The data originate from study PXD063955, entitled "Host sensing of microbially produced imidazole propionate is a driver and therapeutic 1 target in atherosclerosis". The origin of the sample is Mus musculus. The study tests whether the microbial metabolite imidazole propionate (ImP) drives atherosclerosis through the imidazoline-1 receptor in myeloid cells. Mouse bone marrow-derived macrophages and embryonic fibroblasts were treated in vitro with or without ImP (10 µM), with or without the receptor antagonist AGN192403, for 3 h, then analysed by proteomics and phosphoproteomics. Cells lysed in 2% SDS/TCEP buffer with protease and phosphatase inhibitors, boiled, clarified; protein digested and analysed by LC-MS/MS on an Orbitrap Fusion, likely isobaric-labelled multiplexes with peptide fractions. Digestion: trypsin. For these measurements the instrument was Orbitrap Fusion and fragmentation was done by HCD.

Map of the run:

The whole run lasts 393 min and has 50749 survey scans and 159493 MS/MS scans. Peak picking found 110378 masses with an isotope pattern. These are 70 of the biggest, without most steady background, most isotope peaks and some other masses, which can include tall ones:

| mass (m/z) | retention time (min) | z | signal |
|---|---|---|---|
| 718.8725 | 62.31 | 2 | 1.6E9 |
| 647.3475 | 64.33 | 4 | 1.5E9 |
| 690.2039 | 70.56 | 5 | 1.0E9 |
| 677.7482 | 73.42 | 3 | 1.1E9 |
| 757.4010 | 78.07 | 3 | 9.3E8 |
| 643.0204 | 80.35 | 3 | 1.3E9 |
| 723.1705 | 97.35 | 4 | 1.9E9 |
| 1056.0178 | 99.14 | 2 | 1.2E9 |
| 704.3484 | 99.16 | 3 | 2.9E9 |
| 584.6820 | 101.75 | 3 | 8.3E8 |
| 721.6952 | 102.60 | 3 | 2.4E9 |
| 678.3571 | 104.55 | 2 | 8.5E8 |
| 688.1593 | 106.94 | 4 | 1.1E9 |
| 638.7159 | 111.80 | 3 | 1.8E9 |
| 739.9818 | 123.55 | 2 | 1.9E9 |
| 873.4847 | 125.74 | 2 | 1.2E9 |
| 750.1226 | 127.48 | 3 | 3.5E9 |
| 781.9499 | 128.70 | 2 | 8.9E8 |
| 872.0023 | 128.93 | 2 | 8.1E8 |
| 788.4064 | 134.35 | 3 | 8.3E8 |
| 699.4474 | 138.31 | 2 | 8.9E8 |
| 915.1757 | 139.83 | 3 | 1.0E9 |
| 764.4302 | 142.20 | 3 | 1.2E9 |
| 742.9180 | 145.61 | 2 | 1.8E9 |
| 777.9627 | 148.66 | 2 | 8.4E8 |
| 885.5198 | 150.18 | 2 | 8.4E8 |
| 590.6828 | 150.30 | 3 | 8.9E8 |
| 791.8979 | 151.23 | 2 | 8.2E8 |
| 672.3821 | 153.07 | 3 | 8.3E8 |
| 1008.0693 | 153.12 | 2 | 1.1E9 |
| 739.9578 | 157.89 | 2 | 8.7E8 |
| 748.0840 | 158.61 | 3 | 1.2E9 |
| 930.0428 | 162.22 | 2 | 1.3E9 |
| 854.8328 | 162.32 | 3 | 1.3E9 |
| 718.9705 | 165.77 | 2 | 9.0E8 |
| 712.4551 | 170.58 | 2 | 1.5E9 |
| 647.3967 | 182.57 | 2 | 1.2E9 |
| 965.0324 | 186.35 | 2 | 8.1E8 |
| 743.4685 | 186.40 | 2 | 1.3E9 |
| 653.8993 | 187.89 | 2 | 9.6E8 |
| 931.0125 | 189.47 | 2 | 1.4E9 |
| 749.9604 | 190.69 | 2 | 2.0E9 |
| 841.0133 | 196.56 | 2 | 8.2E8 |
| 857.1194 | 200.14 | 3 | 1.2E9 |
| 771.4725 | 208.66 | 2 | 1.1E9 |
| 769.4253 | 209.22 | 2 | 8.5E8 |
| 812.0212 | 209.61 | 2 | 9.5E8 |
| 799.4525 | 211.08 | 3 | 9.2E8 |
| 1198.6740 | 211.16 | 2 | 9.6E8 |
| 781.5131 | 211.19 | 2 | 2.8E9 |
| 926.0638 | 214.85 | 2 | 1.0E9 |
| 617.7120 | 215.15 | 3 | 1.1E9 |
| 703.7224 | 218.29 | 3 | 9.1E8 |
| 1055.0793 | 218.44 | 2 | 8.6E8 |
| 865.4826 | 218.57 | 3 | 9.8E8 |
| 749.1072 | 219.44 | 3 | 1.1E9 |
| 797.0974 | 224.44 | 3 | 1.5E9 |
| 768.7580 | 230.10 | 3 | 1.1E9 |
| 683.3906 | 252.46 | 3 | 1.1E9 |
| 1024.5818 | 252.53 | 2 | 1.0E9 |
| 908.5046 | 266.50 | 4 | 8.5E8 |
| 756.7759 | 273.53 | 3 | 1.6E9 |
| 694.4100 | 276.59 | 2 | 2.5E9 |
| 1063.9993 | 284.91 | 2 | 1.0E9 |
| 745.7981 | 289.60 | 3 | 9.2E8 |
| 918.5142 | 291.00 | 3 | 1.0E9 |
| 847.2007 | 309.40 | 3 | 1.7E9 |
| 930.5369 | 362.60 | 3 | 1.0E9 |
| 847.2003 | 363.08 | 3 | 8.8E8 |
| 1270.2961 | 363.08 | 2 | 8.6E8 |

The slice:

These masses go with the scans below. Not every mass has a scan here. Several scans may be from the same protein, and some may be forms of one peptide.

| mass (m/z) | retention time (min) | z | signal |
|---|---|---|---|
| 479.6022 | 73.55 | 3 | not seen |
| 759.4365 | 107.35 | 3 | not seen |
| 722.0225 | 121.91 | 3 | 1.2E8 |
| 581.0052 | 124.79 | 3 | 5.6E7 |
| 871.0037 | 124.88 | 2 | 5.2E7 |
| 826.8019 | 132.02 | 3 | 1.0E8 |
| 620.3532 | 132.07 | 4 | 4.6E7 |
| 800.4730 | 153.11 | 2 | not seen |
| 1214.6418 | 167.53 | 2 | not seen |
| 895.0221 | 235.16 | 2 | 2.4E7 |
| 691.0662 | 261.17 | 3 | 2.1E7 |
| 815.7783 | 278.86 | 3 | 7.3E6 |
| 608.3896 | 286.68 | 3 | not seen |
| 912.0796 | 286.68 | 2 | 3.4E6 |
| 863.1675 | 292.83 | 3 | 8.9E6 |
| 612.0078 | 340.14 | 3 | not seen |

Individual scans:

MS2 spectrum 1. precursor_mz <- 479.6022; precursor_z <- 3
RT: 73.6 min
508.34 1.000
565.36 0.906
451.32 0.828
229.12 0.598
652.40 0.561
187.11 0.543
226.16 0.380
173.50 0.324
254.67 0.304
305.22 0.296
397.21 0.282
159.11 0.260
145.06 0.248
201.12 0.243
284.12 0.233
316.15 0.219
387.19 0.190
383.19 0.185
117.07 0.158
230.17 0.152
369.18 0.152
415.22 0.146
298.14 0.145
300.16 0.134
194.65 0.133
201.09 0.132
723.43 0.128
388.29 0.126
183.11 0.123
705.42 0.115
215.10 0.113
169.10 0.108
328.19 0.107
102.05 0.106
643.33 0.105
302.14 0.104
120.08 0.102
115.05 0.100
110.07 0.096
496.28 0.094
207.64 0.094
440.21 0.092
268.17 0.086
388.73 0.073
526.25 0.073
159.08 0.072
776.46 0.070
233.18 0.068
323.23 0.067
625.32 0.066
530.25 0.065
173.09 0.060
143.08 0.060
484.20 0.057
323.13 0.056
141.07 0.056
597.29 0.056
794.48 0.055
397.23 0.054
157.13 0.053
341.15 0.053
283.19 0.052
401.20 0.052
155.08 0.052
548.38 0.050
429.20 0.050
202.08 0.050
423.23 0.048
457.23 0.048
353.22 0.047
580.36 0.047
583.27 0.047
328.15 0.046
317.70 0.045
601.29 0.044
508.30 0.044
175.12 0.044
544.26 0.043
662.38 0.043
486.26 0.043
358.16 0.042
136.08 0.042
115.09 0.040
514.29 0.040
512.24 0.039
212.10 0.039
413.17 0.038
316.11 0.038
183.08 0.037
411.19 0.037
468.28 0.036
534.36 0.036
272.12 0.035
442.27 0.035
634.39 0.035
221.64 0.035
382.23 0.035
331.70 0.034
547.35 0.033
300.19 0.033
Leading candidate: IDVSVEAASGGK[TMTpro]
Conf.: 0.99
Source protein: Dihydrolipoyl dehydrogenase, mitochondrial (Dld, O08749)
Fragment matches: y2 = 508.34, y3 = 565.36, y1 = 451.32, b2 = 229.12, y4 = 652.40, VS internal = 187.11, y1²⁺ = 226.16, y2²⁺ = 254.67, tag ion = 305.22, b4-H2O = 397.21, VS-CO internal = 159.11, SG internal = 145.06, a2 = 201.12, DVS-H2O internal = 284.12, SVE internal = 316.15, SVEA internal = 387.19, SG-CO internal = 117.07, b4 = 415.22, SVE-H2O internal = 298.14, VEA internal = 300.16, EA internal = 201.09, y5 = 723.43, y5-H2O = 705.42, DV internal = 215.10, VS-H2O internal = 169.10, b3 = 328.19, Imm-E = 102.05, b6 = 643.33, DVS internal = 302.14, GG internal = 115.05, b5-H2O = 496.28, y6-H2O²⁺ = 388.73, AS internal = 159.08, y6-H2O = 776.46, b6-H2O = 625.32, EA-CO internal = 173.09, AA internal = 143.08, AS-H2O internal = 141.07, y6 = 794.48, y3²⁺ = 283.19, DVSV internal = 401.20, SGG internal = 202.08, y5-H2O²⁺ = 353.22, y4-H2O²⁺ = 317.70, AA-CO internal = 115.09, b5 = 514.29, EA-H2O internal = 183.08, EAA internal = 272.12, y4-H2O = 634.39, y3-H2O = 547.35, a3 = 300.19

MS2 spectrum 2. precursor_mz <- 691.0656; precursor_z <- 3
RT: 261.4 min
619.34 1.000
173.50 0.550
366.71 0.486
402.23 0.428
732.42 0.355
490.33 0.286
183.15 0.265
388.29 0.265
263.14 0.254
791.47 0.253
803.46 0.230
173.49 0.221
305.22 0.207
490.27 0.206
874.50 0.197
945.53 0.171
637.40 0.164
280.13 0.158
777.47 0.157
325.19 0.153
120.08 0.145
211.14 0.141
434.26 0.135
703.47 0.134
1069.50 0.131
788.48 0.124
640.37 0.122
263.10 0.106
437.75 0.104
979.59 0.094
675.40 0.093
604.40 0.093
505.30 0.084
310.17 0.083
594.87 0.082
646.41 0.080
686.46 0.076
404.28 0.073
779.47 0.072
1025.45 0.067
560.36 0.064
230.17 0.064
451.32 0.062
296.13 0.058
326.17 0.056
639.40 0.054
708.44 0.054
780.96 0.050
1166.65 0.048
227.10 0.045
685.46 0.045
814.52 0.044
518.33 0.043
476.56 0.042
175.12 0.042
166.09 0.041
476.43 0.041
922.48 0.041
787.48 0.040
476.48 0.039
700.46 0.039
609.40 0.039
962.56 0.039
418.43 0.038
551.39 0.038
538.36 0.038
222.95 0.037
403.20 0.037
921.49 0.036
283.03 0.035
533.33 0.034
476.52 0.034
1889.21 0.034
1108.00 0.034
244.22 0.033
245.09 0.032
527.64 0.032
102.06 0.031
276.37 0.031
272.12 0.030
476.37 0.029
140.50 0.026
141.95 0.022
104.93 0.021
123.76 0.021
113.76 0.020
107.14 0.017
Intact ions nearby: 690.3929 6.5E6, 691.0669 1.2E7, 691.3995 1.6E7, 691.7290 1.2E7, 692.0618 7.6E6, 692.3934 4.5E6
Leading candidate: [TMTpro]-EANLAAAFGK[TMTpro]PINF
Conf.: 0.99
Source protein: Dihydrolipoyl dehydrogenase, mitochondrial (Dld, O08749)
Fragment matches: b3 = 619.34, b4 = 732.42, b10²⁺ = 791.47, b5 = 803.46, tag ion = 305.22, y4 = 490.27, b6 = 874.50, b7 = 945.53, FGK[TMTpro] internal = 637.40, y2 = 280.13, PIN internal = 325.19, Imm-F = 120.08, b1 = 434.26, y2-NH3 = 263.10, y6 = 979.59, b2 = 505.30, AFGK[TMTpro] internal = 708.44, y1 = 166.09, GK[TMTpro]PI internal = 700.46, y6-NH3 = 962.56, Imm-E = 102.06

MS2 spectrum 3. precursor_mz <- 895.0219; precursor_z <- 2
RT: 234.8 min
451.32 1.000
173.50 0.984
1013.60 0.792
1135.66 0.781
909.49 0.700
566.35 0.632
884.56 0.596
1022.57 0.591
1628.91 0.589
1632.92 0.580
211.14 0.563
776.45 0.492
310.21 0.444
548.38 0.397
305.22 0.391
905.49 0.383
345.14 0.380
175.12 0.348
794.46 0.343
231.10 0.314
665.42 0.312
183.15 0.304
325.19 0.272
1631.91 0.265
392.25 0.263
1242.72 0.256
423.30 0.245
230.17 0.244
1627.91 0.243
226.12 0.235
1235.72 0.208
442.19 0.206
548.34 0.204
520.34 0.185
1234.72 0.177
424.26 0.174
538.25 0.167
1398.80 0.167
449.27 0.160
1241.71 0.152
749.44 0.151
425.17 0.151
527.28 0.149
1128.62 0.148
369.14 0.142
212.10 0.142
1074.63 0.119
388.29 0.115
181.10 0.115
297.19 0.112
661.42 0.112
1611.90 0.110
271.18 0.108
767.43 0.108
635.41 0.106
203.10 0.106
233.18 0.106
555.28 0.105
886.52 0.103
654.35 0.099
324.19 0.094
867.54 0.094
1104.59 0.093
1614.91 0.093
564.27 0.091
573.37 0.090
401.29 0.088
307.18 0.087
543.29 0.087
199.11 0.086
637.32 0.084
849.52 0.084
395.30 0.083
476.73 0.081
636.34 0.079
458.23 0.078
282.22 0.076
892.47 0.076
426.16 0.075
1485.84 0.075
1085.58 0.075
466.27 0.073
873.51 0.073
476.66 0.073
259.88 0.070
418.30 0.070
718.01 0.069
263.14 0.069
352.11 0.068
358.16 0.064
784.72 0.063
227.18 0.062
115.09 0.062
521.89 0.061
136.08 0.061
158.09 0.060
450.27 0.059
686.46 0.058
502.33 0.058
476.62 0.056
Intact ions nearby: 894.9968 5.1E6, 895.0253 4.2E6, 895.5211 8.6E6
Leading candidate: [TMTpro]-SGVLDEPTIATILR
Conf.: 0.99
Source protein: Serine/threonine-protein kinase OSR1 (Oxsr1, Q6P9R2)
Fragment matches: y9 = 1013.60, y8 = 884.56, b5 = 776.45, tag ion = 305.22, b6 = 905.49, y1 = 175.12, b1 = 392.25, b3 = 548.34, a3 = 520.34, b2 = 449.27, y11 = 1241.71, y10 = 1128.62, b4 = 661.42, y2-NH3 = 271.18, precursor-NH3²⁺ = 886.52, y5 = 573.37, y3 = 401.29, b8-H2O = 1085.58, LDE internal = 358.16, y1-NH3 = 158.09, y6 = 686.46, y4 = 502.33

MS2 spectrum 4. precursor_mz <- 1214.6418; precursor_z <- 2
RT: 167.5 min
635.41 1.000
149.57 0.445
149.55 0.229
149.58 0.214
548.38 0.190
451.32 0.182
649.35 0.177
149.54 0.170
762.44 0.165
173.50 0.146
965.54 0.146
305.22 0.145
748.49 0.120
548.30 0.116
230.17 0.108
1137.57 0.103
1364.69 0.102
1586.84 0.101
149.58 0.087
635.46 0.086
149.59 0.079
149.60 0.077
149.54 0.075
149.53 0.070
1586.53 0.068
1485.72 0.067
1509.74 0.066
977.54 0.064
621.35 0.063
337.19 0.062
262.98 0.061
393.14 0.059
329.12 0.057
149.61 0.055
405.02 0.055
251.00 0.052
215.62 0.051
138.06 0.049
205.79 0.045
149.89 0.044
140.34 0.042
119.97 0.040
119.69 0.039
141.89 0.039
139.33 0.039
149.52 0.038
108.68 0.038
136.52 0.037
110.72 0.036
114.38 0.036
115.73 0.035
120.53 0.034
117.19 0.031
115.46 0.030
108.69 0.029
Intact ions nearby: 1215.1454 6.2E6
Leading candidate: [TMTpro]-NETLGGTC[Carbamidomethyl]LNVGC[Carbamidomethyl]IPSK[TMTpro]
Conf.: 0.99
Source protein: Dihydrolipoyl dehydrogenase, mitochondrial (Dld, O08749)
Fragment matches: y3 = 635.41, y1 = 451.32, b3 = 649.35, b4 = 762.44, y6 = 965.54, tag ion = 305.22, y4 = 748.49, b2 = 548.30, b10 = 1364.69, a3 = 621.35

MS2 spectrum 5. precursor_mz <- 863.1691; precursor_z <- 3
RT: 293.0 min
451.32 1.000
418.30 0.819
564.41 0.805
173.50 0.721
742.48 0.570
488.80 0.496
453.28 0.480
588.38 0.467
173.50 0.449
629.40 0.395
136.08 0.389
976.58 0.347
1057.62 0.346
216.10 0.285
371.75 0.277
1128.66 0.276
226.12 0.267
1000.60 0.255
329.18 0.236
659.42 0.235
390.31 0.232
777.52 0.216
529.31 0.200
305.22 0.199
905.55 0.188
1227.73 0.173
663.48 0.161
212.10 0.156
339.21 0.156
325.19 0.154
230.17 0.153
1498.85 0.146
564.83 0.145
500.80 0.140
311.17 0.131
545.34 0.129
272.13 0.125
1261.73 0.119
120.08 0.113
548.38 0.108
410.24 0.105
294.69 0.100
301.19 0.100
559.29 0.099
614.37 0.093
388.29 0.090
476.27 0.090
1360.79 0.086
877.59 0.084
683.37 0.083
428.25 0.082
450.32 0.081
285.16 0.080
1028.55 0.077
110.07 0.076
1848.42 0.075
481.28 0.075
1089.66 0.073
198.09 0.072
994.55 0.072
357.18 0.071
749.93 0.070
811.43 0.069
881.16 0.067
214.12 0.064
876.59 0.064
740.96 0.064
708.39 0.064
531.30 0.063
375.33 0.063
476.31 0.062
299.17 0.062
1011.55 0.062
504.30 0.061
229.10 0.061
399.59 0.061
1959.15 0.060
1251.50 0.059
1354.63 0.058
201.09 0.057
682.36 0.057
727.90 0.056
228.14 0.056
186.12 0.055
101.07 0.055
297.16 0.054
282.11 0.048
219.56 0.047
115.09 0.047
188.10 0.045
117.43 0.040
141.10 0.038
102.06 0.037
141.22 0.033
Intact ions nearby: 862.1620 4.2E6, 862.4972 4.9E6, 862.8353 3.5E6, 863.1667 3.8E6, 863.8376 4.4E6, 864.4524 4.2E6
Leading candidate: [TMTpro]-IPNIYAIGDVVAGPMLAHK[TMTpro]
Conf.: 0.99
Source protein: Dihydrolipoyl dehydrogenase, mitochondrial (Dld, O08749)
Fragment matches: y1 = 451.32, b1 = 418.30, b4 = 742.48, y2 = 588.38, b3 = 629.40, Imm-Y = 136.08, b6 = 976.58, y7 = 1057.62, y8 = 1128.66, AGP internal = 226.12, y6 = 1000.60, y3 = 659.42, a1 = 390.31, y7²⁺ = 529.31, tag ion = 305.22, b5 = 905.55, y9 = 1227.73, PN internal = 212.10, PNI internal = 325.19, y12 = 1498.85, y8²⁺ = 564.83, y6²⁺ = 500.80, GDV internal = 272.13, b9 = 1261.73, y2²⁺ = 294.69, PNIYA internal = 559.29, y9²⁺ = 614.37, b10 = 1360.79, Imm-H = 110.07, b7 = 1089.66, AIGD internal = 357.18, y12²⁺ = 749.93, PM internal = 229.10, NI internal = 228.14

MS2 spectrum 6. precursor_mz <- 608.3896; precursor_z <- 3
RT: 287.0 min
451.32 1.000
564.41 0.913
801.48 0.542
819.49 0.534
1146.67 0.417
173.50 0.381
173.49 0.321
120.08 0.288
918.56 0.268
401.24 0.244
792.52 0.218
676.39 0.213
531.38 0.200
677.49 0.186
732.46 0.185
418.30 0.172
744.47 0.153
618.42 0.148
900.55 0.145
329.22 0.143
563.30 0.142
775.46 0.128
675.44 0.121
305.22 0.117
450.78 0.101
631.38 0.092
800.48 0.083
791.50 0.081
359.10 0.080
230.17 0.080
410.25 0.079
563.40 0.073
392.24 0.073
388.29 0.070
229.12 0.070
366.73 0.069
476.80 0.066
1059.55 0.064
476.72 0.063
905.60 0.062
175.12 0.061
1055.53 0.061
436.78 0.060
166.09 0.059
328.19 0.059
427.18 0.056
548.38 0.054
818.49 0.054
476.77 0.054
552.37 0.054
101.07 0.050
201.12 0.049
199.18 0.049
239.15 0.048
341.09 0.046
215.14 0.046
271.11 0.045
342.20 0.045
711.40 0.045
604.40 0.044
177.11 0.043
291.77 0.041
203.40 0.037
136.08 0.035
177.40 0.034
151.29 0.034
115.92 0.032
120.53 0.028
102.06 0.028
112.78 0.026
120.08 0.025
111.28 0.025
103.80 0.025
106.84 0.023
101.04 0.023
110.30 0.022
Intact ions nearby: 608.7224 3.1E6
Leading candidate: [TMTpro]-LLSGGSVLDIIK[TMTpro]
Conf.: 0.99
Source protein: Serine/threonine-protein kinase OSR1 (Oxsr1, Q6P9R2)
Fragment matches: y1 = 451.32, y2 = 564.41, b6-H2O = 801.48, b6 = 819.49, b9 = 1146.67, b7 = 918.56, y4 = 792.52, b2 = 531.38, y3 = 677.49, b5 = 732.46, b1 = 418.30, b3 = 618.42, b7-H2O = 900.55, b4 = 675.44, tag ion = 305.22, a6 = 791.50, LD internal = 229.12, y5 = 905.60, VLD internal = 328.19, LS internal = 201.12, LDI internal = 342.20

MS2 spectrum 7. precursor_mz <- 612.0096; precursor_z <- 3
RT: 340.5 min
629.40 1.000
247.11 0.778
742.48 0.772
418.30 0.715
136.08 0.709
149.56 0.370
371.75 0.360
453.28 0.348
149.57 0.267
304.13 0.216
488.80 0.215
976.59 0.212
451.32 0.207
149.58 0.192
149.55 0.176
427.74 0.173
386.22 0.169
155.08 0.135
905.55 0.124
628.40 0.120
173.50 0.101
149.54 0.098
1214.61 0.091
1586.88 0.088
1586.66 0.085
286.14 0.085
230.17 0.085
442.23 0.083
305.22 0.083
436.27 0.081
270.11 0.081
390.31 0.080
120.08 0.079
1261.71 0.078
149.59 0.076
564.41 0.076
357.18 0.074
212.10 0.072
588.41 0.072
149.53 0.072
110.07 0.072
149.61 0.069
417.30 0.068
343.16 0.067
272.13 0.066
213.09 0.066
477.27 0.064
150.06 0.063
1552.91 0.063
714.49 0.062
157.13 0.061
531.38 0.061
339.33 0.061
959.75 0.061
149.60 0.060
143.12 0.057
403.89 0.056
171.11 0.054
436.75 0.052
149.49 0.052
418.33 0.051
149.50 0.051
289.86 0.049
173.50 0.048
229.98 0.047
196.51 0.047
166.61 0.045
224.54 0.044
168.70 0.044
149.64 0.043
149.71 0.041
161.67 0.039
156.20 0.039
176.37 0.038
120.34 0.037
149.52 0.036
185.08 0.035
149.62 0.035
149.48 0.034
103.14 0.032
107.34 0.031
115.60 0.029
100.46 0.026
Against scan 5, the neutral mass is about 753.48 Da lighter. Recurring here: scan 5's b1, b3, b4, b5, b6 and b9. Moved by the same mass: that scan's y6 to 247.11 (y2 here), y7 to 304.13 (y3 here).
Leading candidate: [TMTpro]-IPNIYAIGDVVAGPM
Conf.: 0.99
Source protein: Dihydrolipoyl dehydrogenase, mitochondrial (Dld, O08749)
Fragment matches: b3 = 629.40, y2 = 247.11, b4 = 742.48, b1 = 418.30, Imm-Y = 136.08, y3 = 304.13, b6 = 976.59, GP internal = 155.08, b5 = 905.55, IGD internal = 286.14, tag ion = 305.22, a1 = 390.31, b9 = 1261.71, AIGD internal = 357.18, PN internal = 212.10, GDV internal = 272.13, y1 = 150.06, a4 = 714.49, IG-CO internal = 143.12, IG internal = 171.11

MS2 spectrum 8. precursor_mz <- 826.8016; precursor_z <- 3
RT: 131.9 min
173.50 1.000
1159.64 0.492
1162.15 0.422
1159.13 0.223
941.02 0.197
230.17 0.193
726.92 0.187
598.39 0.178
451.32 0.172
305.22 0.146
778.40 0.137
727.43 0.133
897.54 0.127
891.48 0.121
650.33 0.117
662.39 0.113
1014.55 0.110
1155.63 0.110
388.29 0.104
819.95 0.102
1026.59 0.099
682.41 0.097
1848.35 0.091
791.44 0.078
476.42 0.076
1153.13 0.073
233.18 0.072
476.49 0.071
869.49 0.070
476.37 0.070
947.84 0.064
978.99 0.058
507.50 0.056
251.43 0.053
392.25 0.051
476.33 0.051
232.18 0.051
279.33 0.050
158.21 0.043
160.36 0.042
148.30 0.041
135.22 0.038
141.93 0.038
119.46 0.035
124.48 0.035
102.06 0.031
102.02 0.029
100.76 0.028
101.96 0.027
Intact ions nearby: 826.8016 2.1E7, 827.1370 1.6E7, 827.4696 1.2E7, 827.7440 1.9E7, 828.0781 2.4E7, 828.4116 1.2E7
Leading candidate: [TMTpro]-SEEQLK[TMTpro]EEGIEFK[TMTpro]
Conf.: 0.99
Source protein: Dihydrolipoyl dehydrogenase, mitochondrial (Dld, O08749)
Fragment matches: b11²⁺ = 941.02, b7²⁺ = 726.92, y2 = 598.39, y1 = 451.32, tag ion = 305.22, b4 = 778.40, y3 = 727.43, y5 = 897.54, b5 = 891.48, b3 = 650.33, b6²⁺ = 662.39, b12²⁺ = 1014.55, y7 = 1155.63, b9²⁺ = 819.95, y6 = 1026.59, b8²⁺ = 791.44, b1 = 392.25, Imm-E = 102.06

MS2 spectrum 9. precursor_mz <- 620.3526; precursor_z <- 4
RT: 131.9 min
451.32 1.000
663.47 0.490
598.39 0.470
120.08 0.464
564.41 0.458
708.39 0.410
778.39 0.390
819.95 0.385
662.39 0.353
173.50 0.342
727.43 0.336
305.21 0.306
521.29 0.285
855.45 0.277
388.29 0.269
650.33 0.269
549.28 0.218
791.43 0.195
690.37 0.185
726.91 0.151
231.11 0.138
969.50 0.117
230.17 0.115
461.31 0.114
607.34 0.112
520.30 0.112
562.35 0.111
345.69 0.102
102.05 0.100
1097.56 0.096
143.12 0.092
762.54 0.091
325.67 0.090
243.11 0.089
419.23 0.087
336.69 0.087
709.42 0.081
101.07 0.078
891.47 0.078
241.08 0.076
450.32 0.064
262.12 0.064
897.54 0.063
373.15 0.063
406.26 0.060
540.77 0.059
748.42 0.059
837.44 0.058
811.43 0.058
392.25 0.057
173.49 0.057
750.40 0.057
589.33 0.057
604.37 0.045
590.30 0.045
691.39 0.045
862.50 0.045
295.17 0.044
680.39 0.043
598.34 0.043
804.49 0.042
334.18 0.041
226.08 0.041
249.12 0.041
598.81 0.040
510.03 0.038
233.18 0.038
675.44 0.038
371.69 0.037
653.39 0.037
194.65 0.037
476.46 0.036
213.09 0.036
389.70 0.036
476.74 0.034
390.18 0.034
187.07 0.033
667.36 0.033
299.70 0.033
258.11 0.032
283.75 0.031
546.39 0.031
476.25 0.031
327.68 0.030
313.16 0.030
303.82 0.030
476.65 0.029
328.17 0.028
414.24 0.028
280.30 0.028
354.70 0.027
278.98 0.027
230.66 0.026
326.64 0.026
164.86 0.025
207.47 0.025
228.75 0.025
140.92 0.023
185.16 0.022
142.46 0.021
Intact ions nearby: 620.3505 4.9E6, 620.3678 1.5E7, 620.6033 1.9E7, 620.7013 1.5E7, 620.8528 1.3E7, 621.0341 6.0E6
The same neutral mass as scan 8, in a different charge state and at about the same time. The peaks in common include that scan's b6²⁺, b7²⁺, b8²⁺, b9²⁺, y1, y2, y3 and y5.
Leading candidate: [TMTpro]-SEEQLK[TMTpro]EEGIEFK[TMTpro]
Conf.: 0.99
Source protein: Dihydrolipoyl dehydrogenase, mitochondrial (Dld, O08749)
Fragment matches: y1 = 451.32, y2 = 598.39, Imm-F = 120.08, b4 = 778.39, b9²⁺ = 819.95, b6²⁺ = 662.39, y3 = 727.43, tag ion = 305.21, b2 = 521.29, b3 = 650.33, b8²⁺ = 791.43, b7²⁺ = 726.91, K[TMTpro]E internal = 562.35, Imm-E = 102.05, y3-H2O = 709.42, Imm-Q = 101.07, b5 = 891.47, y5 = 897.54, K[TMTpro]EEG internal = 748.42, b9-NH3²⁺ = 811.43, b1 = 392.25, a4 = 750.40, LK[TMTpro]E internal = 675.44, EG internal = 187.07, y2²⁺ = 299.70, EQ internal = 258.11, LK[TMTpro] internal = 546.39
Probable co-eluting peptide: [TMTpro]-TNSTFNQVVLK[TMTpro], charge 3, m/z 620.37; its peaks: b2 = 520.30, y2 = 564.41, b3 = 607.34, y3 = 663.47, b4 = 708.39, y4 = 762.54, b5 = 855.45, b6 = 969.50, b7 = 1097.56

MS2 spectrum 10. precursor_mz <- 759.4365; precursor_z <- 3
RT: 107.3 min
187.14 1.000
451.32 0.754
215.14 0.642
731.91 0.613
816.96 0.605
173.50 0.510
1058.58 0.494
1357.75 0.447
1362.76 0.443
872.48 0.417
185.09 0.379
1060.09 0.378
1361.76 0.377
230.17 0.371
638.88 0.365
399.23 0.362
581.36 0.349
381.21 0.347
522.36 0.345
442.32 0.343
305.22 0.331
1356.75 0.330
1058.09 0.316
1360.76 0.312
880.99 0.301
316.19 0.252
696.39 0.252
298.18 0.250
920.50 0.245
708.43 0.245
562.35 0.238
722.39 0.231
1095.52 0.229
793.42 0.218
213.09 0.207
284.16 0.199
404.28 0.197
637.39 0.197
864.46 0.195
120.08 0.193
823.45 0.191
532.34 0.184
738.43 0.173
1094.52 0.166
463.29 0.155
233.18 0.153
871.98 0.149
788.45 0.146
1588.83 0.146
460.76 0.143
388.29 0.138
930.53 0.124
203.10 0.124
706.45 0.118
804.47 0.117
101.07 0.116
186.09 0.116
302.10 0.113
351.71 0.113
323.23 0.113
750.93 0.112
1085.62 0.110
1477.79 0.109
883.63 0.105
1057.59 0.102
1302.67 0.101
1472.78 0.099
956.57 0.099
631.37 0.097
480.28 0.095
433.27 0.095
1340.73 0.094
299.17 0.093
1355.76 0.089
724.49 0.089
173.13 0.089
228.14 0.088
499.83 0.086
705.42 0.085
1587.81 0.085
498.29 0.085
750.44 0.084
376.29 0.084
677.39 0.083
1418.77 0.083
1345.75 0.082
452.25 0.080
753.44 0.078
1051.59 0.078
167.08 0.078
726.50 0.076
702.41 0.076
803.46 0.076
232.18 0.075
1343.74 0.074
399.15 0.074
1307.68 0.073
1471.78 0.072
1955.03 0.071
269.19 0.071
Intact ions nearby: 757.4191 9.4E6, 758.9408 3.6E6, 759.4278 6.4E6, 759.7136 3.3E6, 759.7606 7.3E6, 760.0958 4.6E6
Leading candidate: none found

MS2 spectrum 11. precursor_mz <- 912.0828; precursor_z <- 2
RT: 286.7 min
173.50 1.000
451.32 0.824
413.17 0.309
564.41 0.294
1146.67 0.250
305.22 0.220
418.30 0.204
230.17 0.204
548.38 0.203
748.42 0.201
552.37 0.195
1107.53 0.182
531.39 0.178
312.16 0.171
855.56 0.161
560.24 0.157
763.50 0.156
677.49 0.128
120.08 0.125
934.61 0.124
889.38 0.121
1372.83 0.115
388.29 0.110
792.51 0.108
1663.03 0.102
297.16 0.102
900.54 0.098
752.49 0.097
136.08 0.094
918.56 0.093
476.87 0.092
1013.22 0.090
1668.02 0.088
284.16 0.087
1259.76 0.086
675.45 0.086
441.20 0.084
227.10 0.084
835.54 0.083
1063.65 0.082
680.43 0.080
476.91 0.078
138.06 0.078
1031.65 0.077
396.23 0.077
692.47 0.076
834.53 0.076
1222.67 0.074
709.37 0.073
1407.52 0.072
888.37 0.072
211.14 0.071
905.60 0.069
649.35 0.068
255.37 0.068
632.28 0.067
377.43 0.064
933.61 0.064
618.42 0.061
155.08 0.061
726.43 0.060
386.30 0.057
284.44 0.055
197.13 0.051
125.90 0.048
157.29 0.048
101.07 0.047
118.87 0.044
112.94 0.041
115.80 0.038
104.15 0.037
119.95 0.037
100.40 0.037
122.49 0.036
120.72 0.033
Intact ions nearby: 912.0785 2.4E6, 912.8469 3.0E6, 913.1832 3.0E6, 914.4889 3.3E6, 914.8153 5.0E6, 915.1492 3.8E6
Same neutral mass as scan 6, in a different charge state and at about the same time. Shared peaks include that scan's b4, b7, b9, y1, y2, y3, y4 and y5.
Leading candidate: [TMTpro]-LLSGGSVLDIIK[TMTpro]
Conf.: 0.99
Source protein: Serine/threonine-protein kinase OSR1 (Oxsr1, Q6P9R2)
Fragment matches: y1 = 451.32, y2 = 564.41, b9 = 1146.67, tag ion = 305.22, b1 = 418.30, b2 = 531.39, y3 = 677.49, b11 = 1372.83, y4 = 792.51, b7-H2O = 900.54, b7 = 918.56, b10 = 1259.76, b4 = 675.45, b8 = 1031.65, y5 = 905.60, b3 = 618.42

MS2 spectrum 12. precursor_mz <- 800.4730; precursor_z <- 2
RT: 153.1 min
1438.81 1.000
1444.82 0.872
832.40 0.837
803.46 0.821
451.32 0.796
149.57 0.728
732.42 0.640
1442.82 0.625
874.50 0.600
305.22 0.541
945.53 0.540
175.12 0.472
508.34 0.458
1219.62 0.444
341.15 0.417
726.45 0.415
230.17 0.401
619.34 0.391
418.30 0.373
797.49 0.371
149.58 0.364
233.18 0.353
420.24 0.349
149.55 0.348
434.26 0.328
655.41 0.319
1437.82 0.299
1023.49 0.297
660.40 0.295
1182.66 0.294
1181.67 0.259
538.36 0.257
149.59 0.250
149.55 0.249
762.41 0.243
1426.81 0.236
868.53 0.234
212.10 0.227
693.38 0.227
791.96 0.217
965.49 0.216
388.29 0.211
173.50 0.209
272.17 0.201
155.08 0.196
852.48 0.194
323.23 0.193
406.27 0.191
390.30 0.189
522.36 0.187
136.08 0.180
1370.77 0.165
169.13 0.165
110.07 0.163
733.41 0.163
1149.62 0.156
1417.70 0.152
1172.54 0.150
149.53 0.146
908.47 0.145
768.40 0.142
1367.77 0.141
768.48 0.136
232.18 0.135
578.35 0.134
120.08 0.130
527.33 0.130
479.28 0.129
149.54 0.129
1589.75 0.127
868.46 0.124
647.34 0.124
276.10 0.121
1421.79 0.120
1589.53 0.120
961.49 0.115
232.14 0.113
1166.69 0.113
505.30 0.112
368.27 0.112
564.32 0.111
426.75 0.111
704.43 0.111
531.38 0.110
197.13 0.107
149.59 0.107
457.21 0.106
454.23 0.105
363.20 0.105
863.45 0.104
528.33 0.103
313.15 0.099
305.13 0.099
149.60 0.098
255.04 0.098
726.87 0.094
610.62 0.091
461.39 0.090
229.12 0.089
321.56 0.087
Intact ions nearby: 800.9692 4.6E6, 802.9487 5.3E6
Against scan 2, the neutral mass is about 471.24 Da lighter. Recurring here: that scan's b1, b2, b3, b4, b5, b6 and b7. Shifted by that mass: scan 2's y6 to 508.34 (y2 here).
Leading candidate: [TMTpro]-EANLAAAFGK[TMTpro]
Conf.: 0.99
Source protein: Dihydrolipoyl dehydrogenase, mitochondrial (Dld, O08749)
Fragment matches: b5 = 803.46, y1 = 451.32, b4 = 732.42, b6 = 874.50, tag ion = 305.22, b7 = 945.53, y2 = 508.34, y4 = 726.45, b3 = 619.34, y5 = 797.49, b1 = 434.26, y3 = 655.41, y6 = 868.53, precursor-NH3²⁺ = 791.96, a1 = 406.27, b9 = 1149.62, Imm-F = 120.08, y9 = 1166.69, b2 = 505.30, a4 = 704.43

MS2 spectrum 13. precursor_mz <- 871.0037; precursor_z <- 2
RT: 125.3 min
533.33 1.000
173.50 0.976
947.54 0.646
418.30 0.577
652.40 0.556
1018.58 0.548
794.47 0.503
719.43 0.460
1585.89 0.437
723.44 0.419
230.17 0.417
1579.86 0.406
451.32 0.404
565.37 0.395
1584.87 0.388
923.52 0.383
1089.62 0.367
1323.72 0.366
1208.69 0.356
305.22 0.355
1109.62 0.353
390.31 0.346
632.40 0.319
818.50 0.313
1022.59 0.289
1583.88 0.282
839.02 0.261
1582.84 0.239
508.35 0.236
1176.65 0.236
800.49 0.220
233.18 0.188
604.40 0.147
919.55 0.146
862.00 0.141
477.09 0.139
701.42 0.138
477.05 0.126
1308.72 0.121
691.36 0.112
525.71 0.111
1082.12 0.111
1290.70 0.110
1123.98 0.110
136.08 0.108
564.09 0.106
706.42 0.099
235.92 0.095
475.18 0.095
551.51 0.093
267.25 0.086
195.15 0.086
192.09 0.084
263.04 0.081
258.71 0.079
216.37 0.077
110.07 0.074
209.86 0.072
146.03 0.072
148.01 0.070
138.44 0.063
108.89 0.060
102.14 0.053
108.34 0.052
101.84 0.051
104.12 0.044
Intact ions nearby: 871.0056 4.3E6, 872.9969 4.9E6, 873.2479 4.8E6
Compared with scan 1, this peptide measures about 304.21 Da heavier. Shared peaks include scan 1's y1, y2, y3, y4, y5 and y6. Moved by the same mass: that scan's b2 to 533.33, b3 to 632.40, b4 to 719.43, b5 to 818.50, b6 to 947.54.
Leading candidate: [TMTpro]-IDVSVEAASGGK[TMTpro]
Conf.: 0.99
Source protein: Dihydrolipoyl dehydrogenase, mitochondrial (Dld, O08749)
Fragment matches: b2 = 533.33, b6 = 947.54, b1 = 418.30, y4 = 652.40, b7 = 1018.58, y6 = 794.47, b4 = 719.43, y5 = 723.44, y1 = 451.32, y3 = 565.37, y7 = 923.52, b8 = 1089.62, y11 = 1323.72, y10 = 1208.69, tag ion = 305.22, y9 = 1109.62, a1 = 390.31, b3 = 632.40, b5 = 818.50, y8 = 1022.59, y2 = 508.35, b9 = 1176.65, b5-H2O = 800.49, a3 = 604.40, a6 = 919.55, precursor-H2O²⁺ = 862.00, b4-H2O = 701.42, b11 = 1290.70

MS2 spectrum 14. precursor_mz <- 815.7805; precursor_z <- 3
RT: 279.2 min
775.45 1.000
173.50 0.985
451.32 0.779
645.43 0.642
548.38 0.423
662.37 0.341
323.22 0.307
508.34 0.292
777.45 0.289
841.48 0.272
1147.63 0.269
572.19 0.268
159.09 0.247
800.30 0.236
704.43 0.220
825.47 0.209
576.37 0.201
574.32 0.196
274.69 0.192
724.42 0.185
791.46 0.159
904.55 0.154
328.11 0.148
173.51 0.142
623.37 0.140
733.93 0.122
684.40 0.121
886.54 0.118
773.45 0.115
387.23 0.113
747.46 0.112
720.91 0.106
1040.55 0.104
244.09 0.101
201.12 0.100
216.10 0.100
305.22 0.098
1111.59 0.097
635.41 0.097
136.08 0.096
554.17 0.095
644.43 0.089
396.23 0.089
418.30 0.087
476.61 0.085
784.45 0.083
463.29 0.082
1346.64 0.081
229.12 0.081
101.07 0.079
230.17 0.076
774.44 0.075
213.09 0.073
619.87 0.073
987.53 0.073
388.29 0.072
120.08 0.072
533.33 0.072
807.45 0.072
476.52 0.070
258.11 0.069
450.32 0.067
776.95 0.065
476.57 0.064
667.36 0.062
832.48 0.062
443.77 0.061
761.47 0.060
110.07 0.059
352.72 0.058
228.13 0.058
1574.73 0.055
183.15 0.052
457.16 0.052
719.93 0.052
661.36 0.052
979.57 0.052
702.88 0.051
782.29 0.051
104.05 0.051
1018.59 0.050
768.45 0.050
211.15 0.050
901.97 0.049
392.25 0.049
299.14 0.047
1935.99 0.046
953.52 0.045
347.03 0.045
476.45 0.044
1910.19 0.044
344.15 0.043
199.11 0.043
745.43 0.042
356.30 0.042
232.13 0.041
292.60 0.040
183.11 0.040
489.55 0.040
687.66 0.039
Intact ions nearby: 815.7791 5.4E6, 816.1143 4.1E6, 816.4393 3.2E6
Leading candidate: [TMTpro]-LDEIPDDEDLDLIPPK[TMTpro]
Conf.: 0.99
Source protein: Protein FAM219A (Fam219a, Q9D772) (or a close relative)
Fragment matches: b4 = 775.45, y1 = 451.32, y3 = 645.43, y2 = 548.38, b3 = 662.37, y3²⁺ = 323.22, PDDED internal = 572.19, y2²⁺ = 274.69, PDD internal = 328.11, a4 = 747.46, tag ion = 305.22, b1 = 418.30, b9 = 1346.64, b6 = 987.53, b2 = 533.33, PDDE internal = 457.16, DLD internal = 344.15
Probable co-eluting peptide: [TMTpro]-SALQSINEWASQTTDGK[TMTpro], charge 3, m/z 815.44; its peaks: b2 = 463.29, y2 = 508.34, b3 = 576.37, y3 = 623.37, b4 = 704.43, y4 = 724.42, b5 = 791.46, y5 = 825.47, b6 = 904.55, y6 = 953.52, b7 = 1018.59, y7 = 1040.55, y8 = 1111.59, b8 = 1147.63

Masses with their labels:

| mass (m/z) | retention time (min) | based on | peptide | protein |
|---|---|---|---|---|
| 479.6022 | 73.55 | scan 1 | IDVSVEAASGGK[TMTpro] | Dld |
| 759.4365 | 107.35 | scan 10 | no label | - |
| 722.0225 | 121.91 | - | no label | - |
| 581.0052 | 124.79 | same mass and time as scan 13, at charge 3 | [TMTpro]-IDVSVEAASGGK[TMTpro] | Dld |
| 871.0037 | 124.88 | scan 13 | [TMTpro]-IDVSVEAASGGK[TMTpro] | Dld |
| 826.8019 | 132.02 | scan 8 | [TMTpro]-SEEQLK[TMTpro]EEGIEFK[TMTpro] | Dld |
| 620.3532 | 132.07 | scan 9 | [TMTpro]-SEEQLK[TMTpro]EEGIEFK[TMTpro] | Dld |
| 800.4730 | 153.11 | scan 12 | [TMTpro]-EANLAAAFGK[TMTpro] | Dld |
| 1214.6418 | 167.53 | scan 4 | [TMTpro]-NETLGGTC[Carbamidomethyl]LNVGC[Carbamidomethyl]IPSK[TMTpro] | Dld |
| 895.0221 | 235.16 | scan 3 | [TMTpro]-SGVLDEPTIATILR | Oxsr1 |
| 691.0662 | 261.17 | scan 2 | [TMTpro]-EANLAAAFGK[TMTpro]PINF | Dld |
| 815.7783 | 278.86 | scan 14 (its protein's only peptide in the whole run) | [TMTpro]-LDEIPDDEDLDLIPPK[TMTpro] | Fam219a (or a close relative) (rests on one peptide) |
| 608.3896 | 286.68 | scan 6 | [TMTpro]-LLSGGSVLDIIK[TMTpro] | Oxsr1 |
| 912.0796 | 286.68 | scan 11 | [TMTpro]-LLSGGSVLDIIK[TMTpro] | Oxsr1 |
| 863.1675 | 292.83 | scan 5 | [TMTpro]-IPNIYAIGDVVAGPMLAHK[TMTpro] | Dld |
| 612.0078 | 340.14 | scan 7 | [TMTpro]-IPNIYAIGDVVAGPM | Dld |

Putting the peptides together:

- Scans 1, 2, 4, 5, 7, 8, 9, 12 and 13: 7 peptides of Dihydrolipoyl dehydrogenase, mitochondrial (Dld, O08749). These scans cover residues 73-89, 289-300, 347-365, 405-417 and 496-509 of its 509 residues.
- Scans 3, 6 and 11: 2 peptides of Serine/threonine-protein kinase OSR1 (Oxsr1, Q6P9R2). These scans cover residues 94-105 and 115-128 of its 527 residues.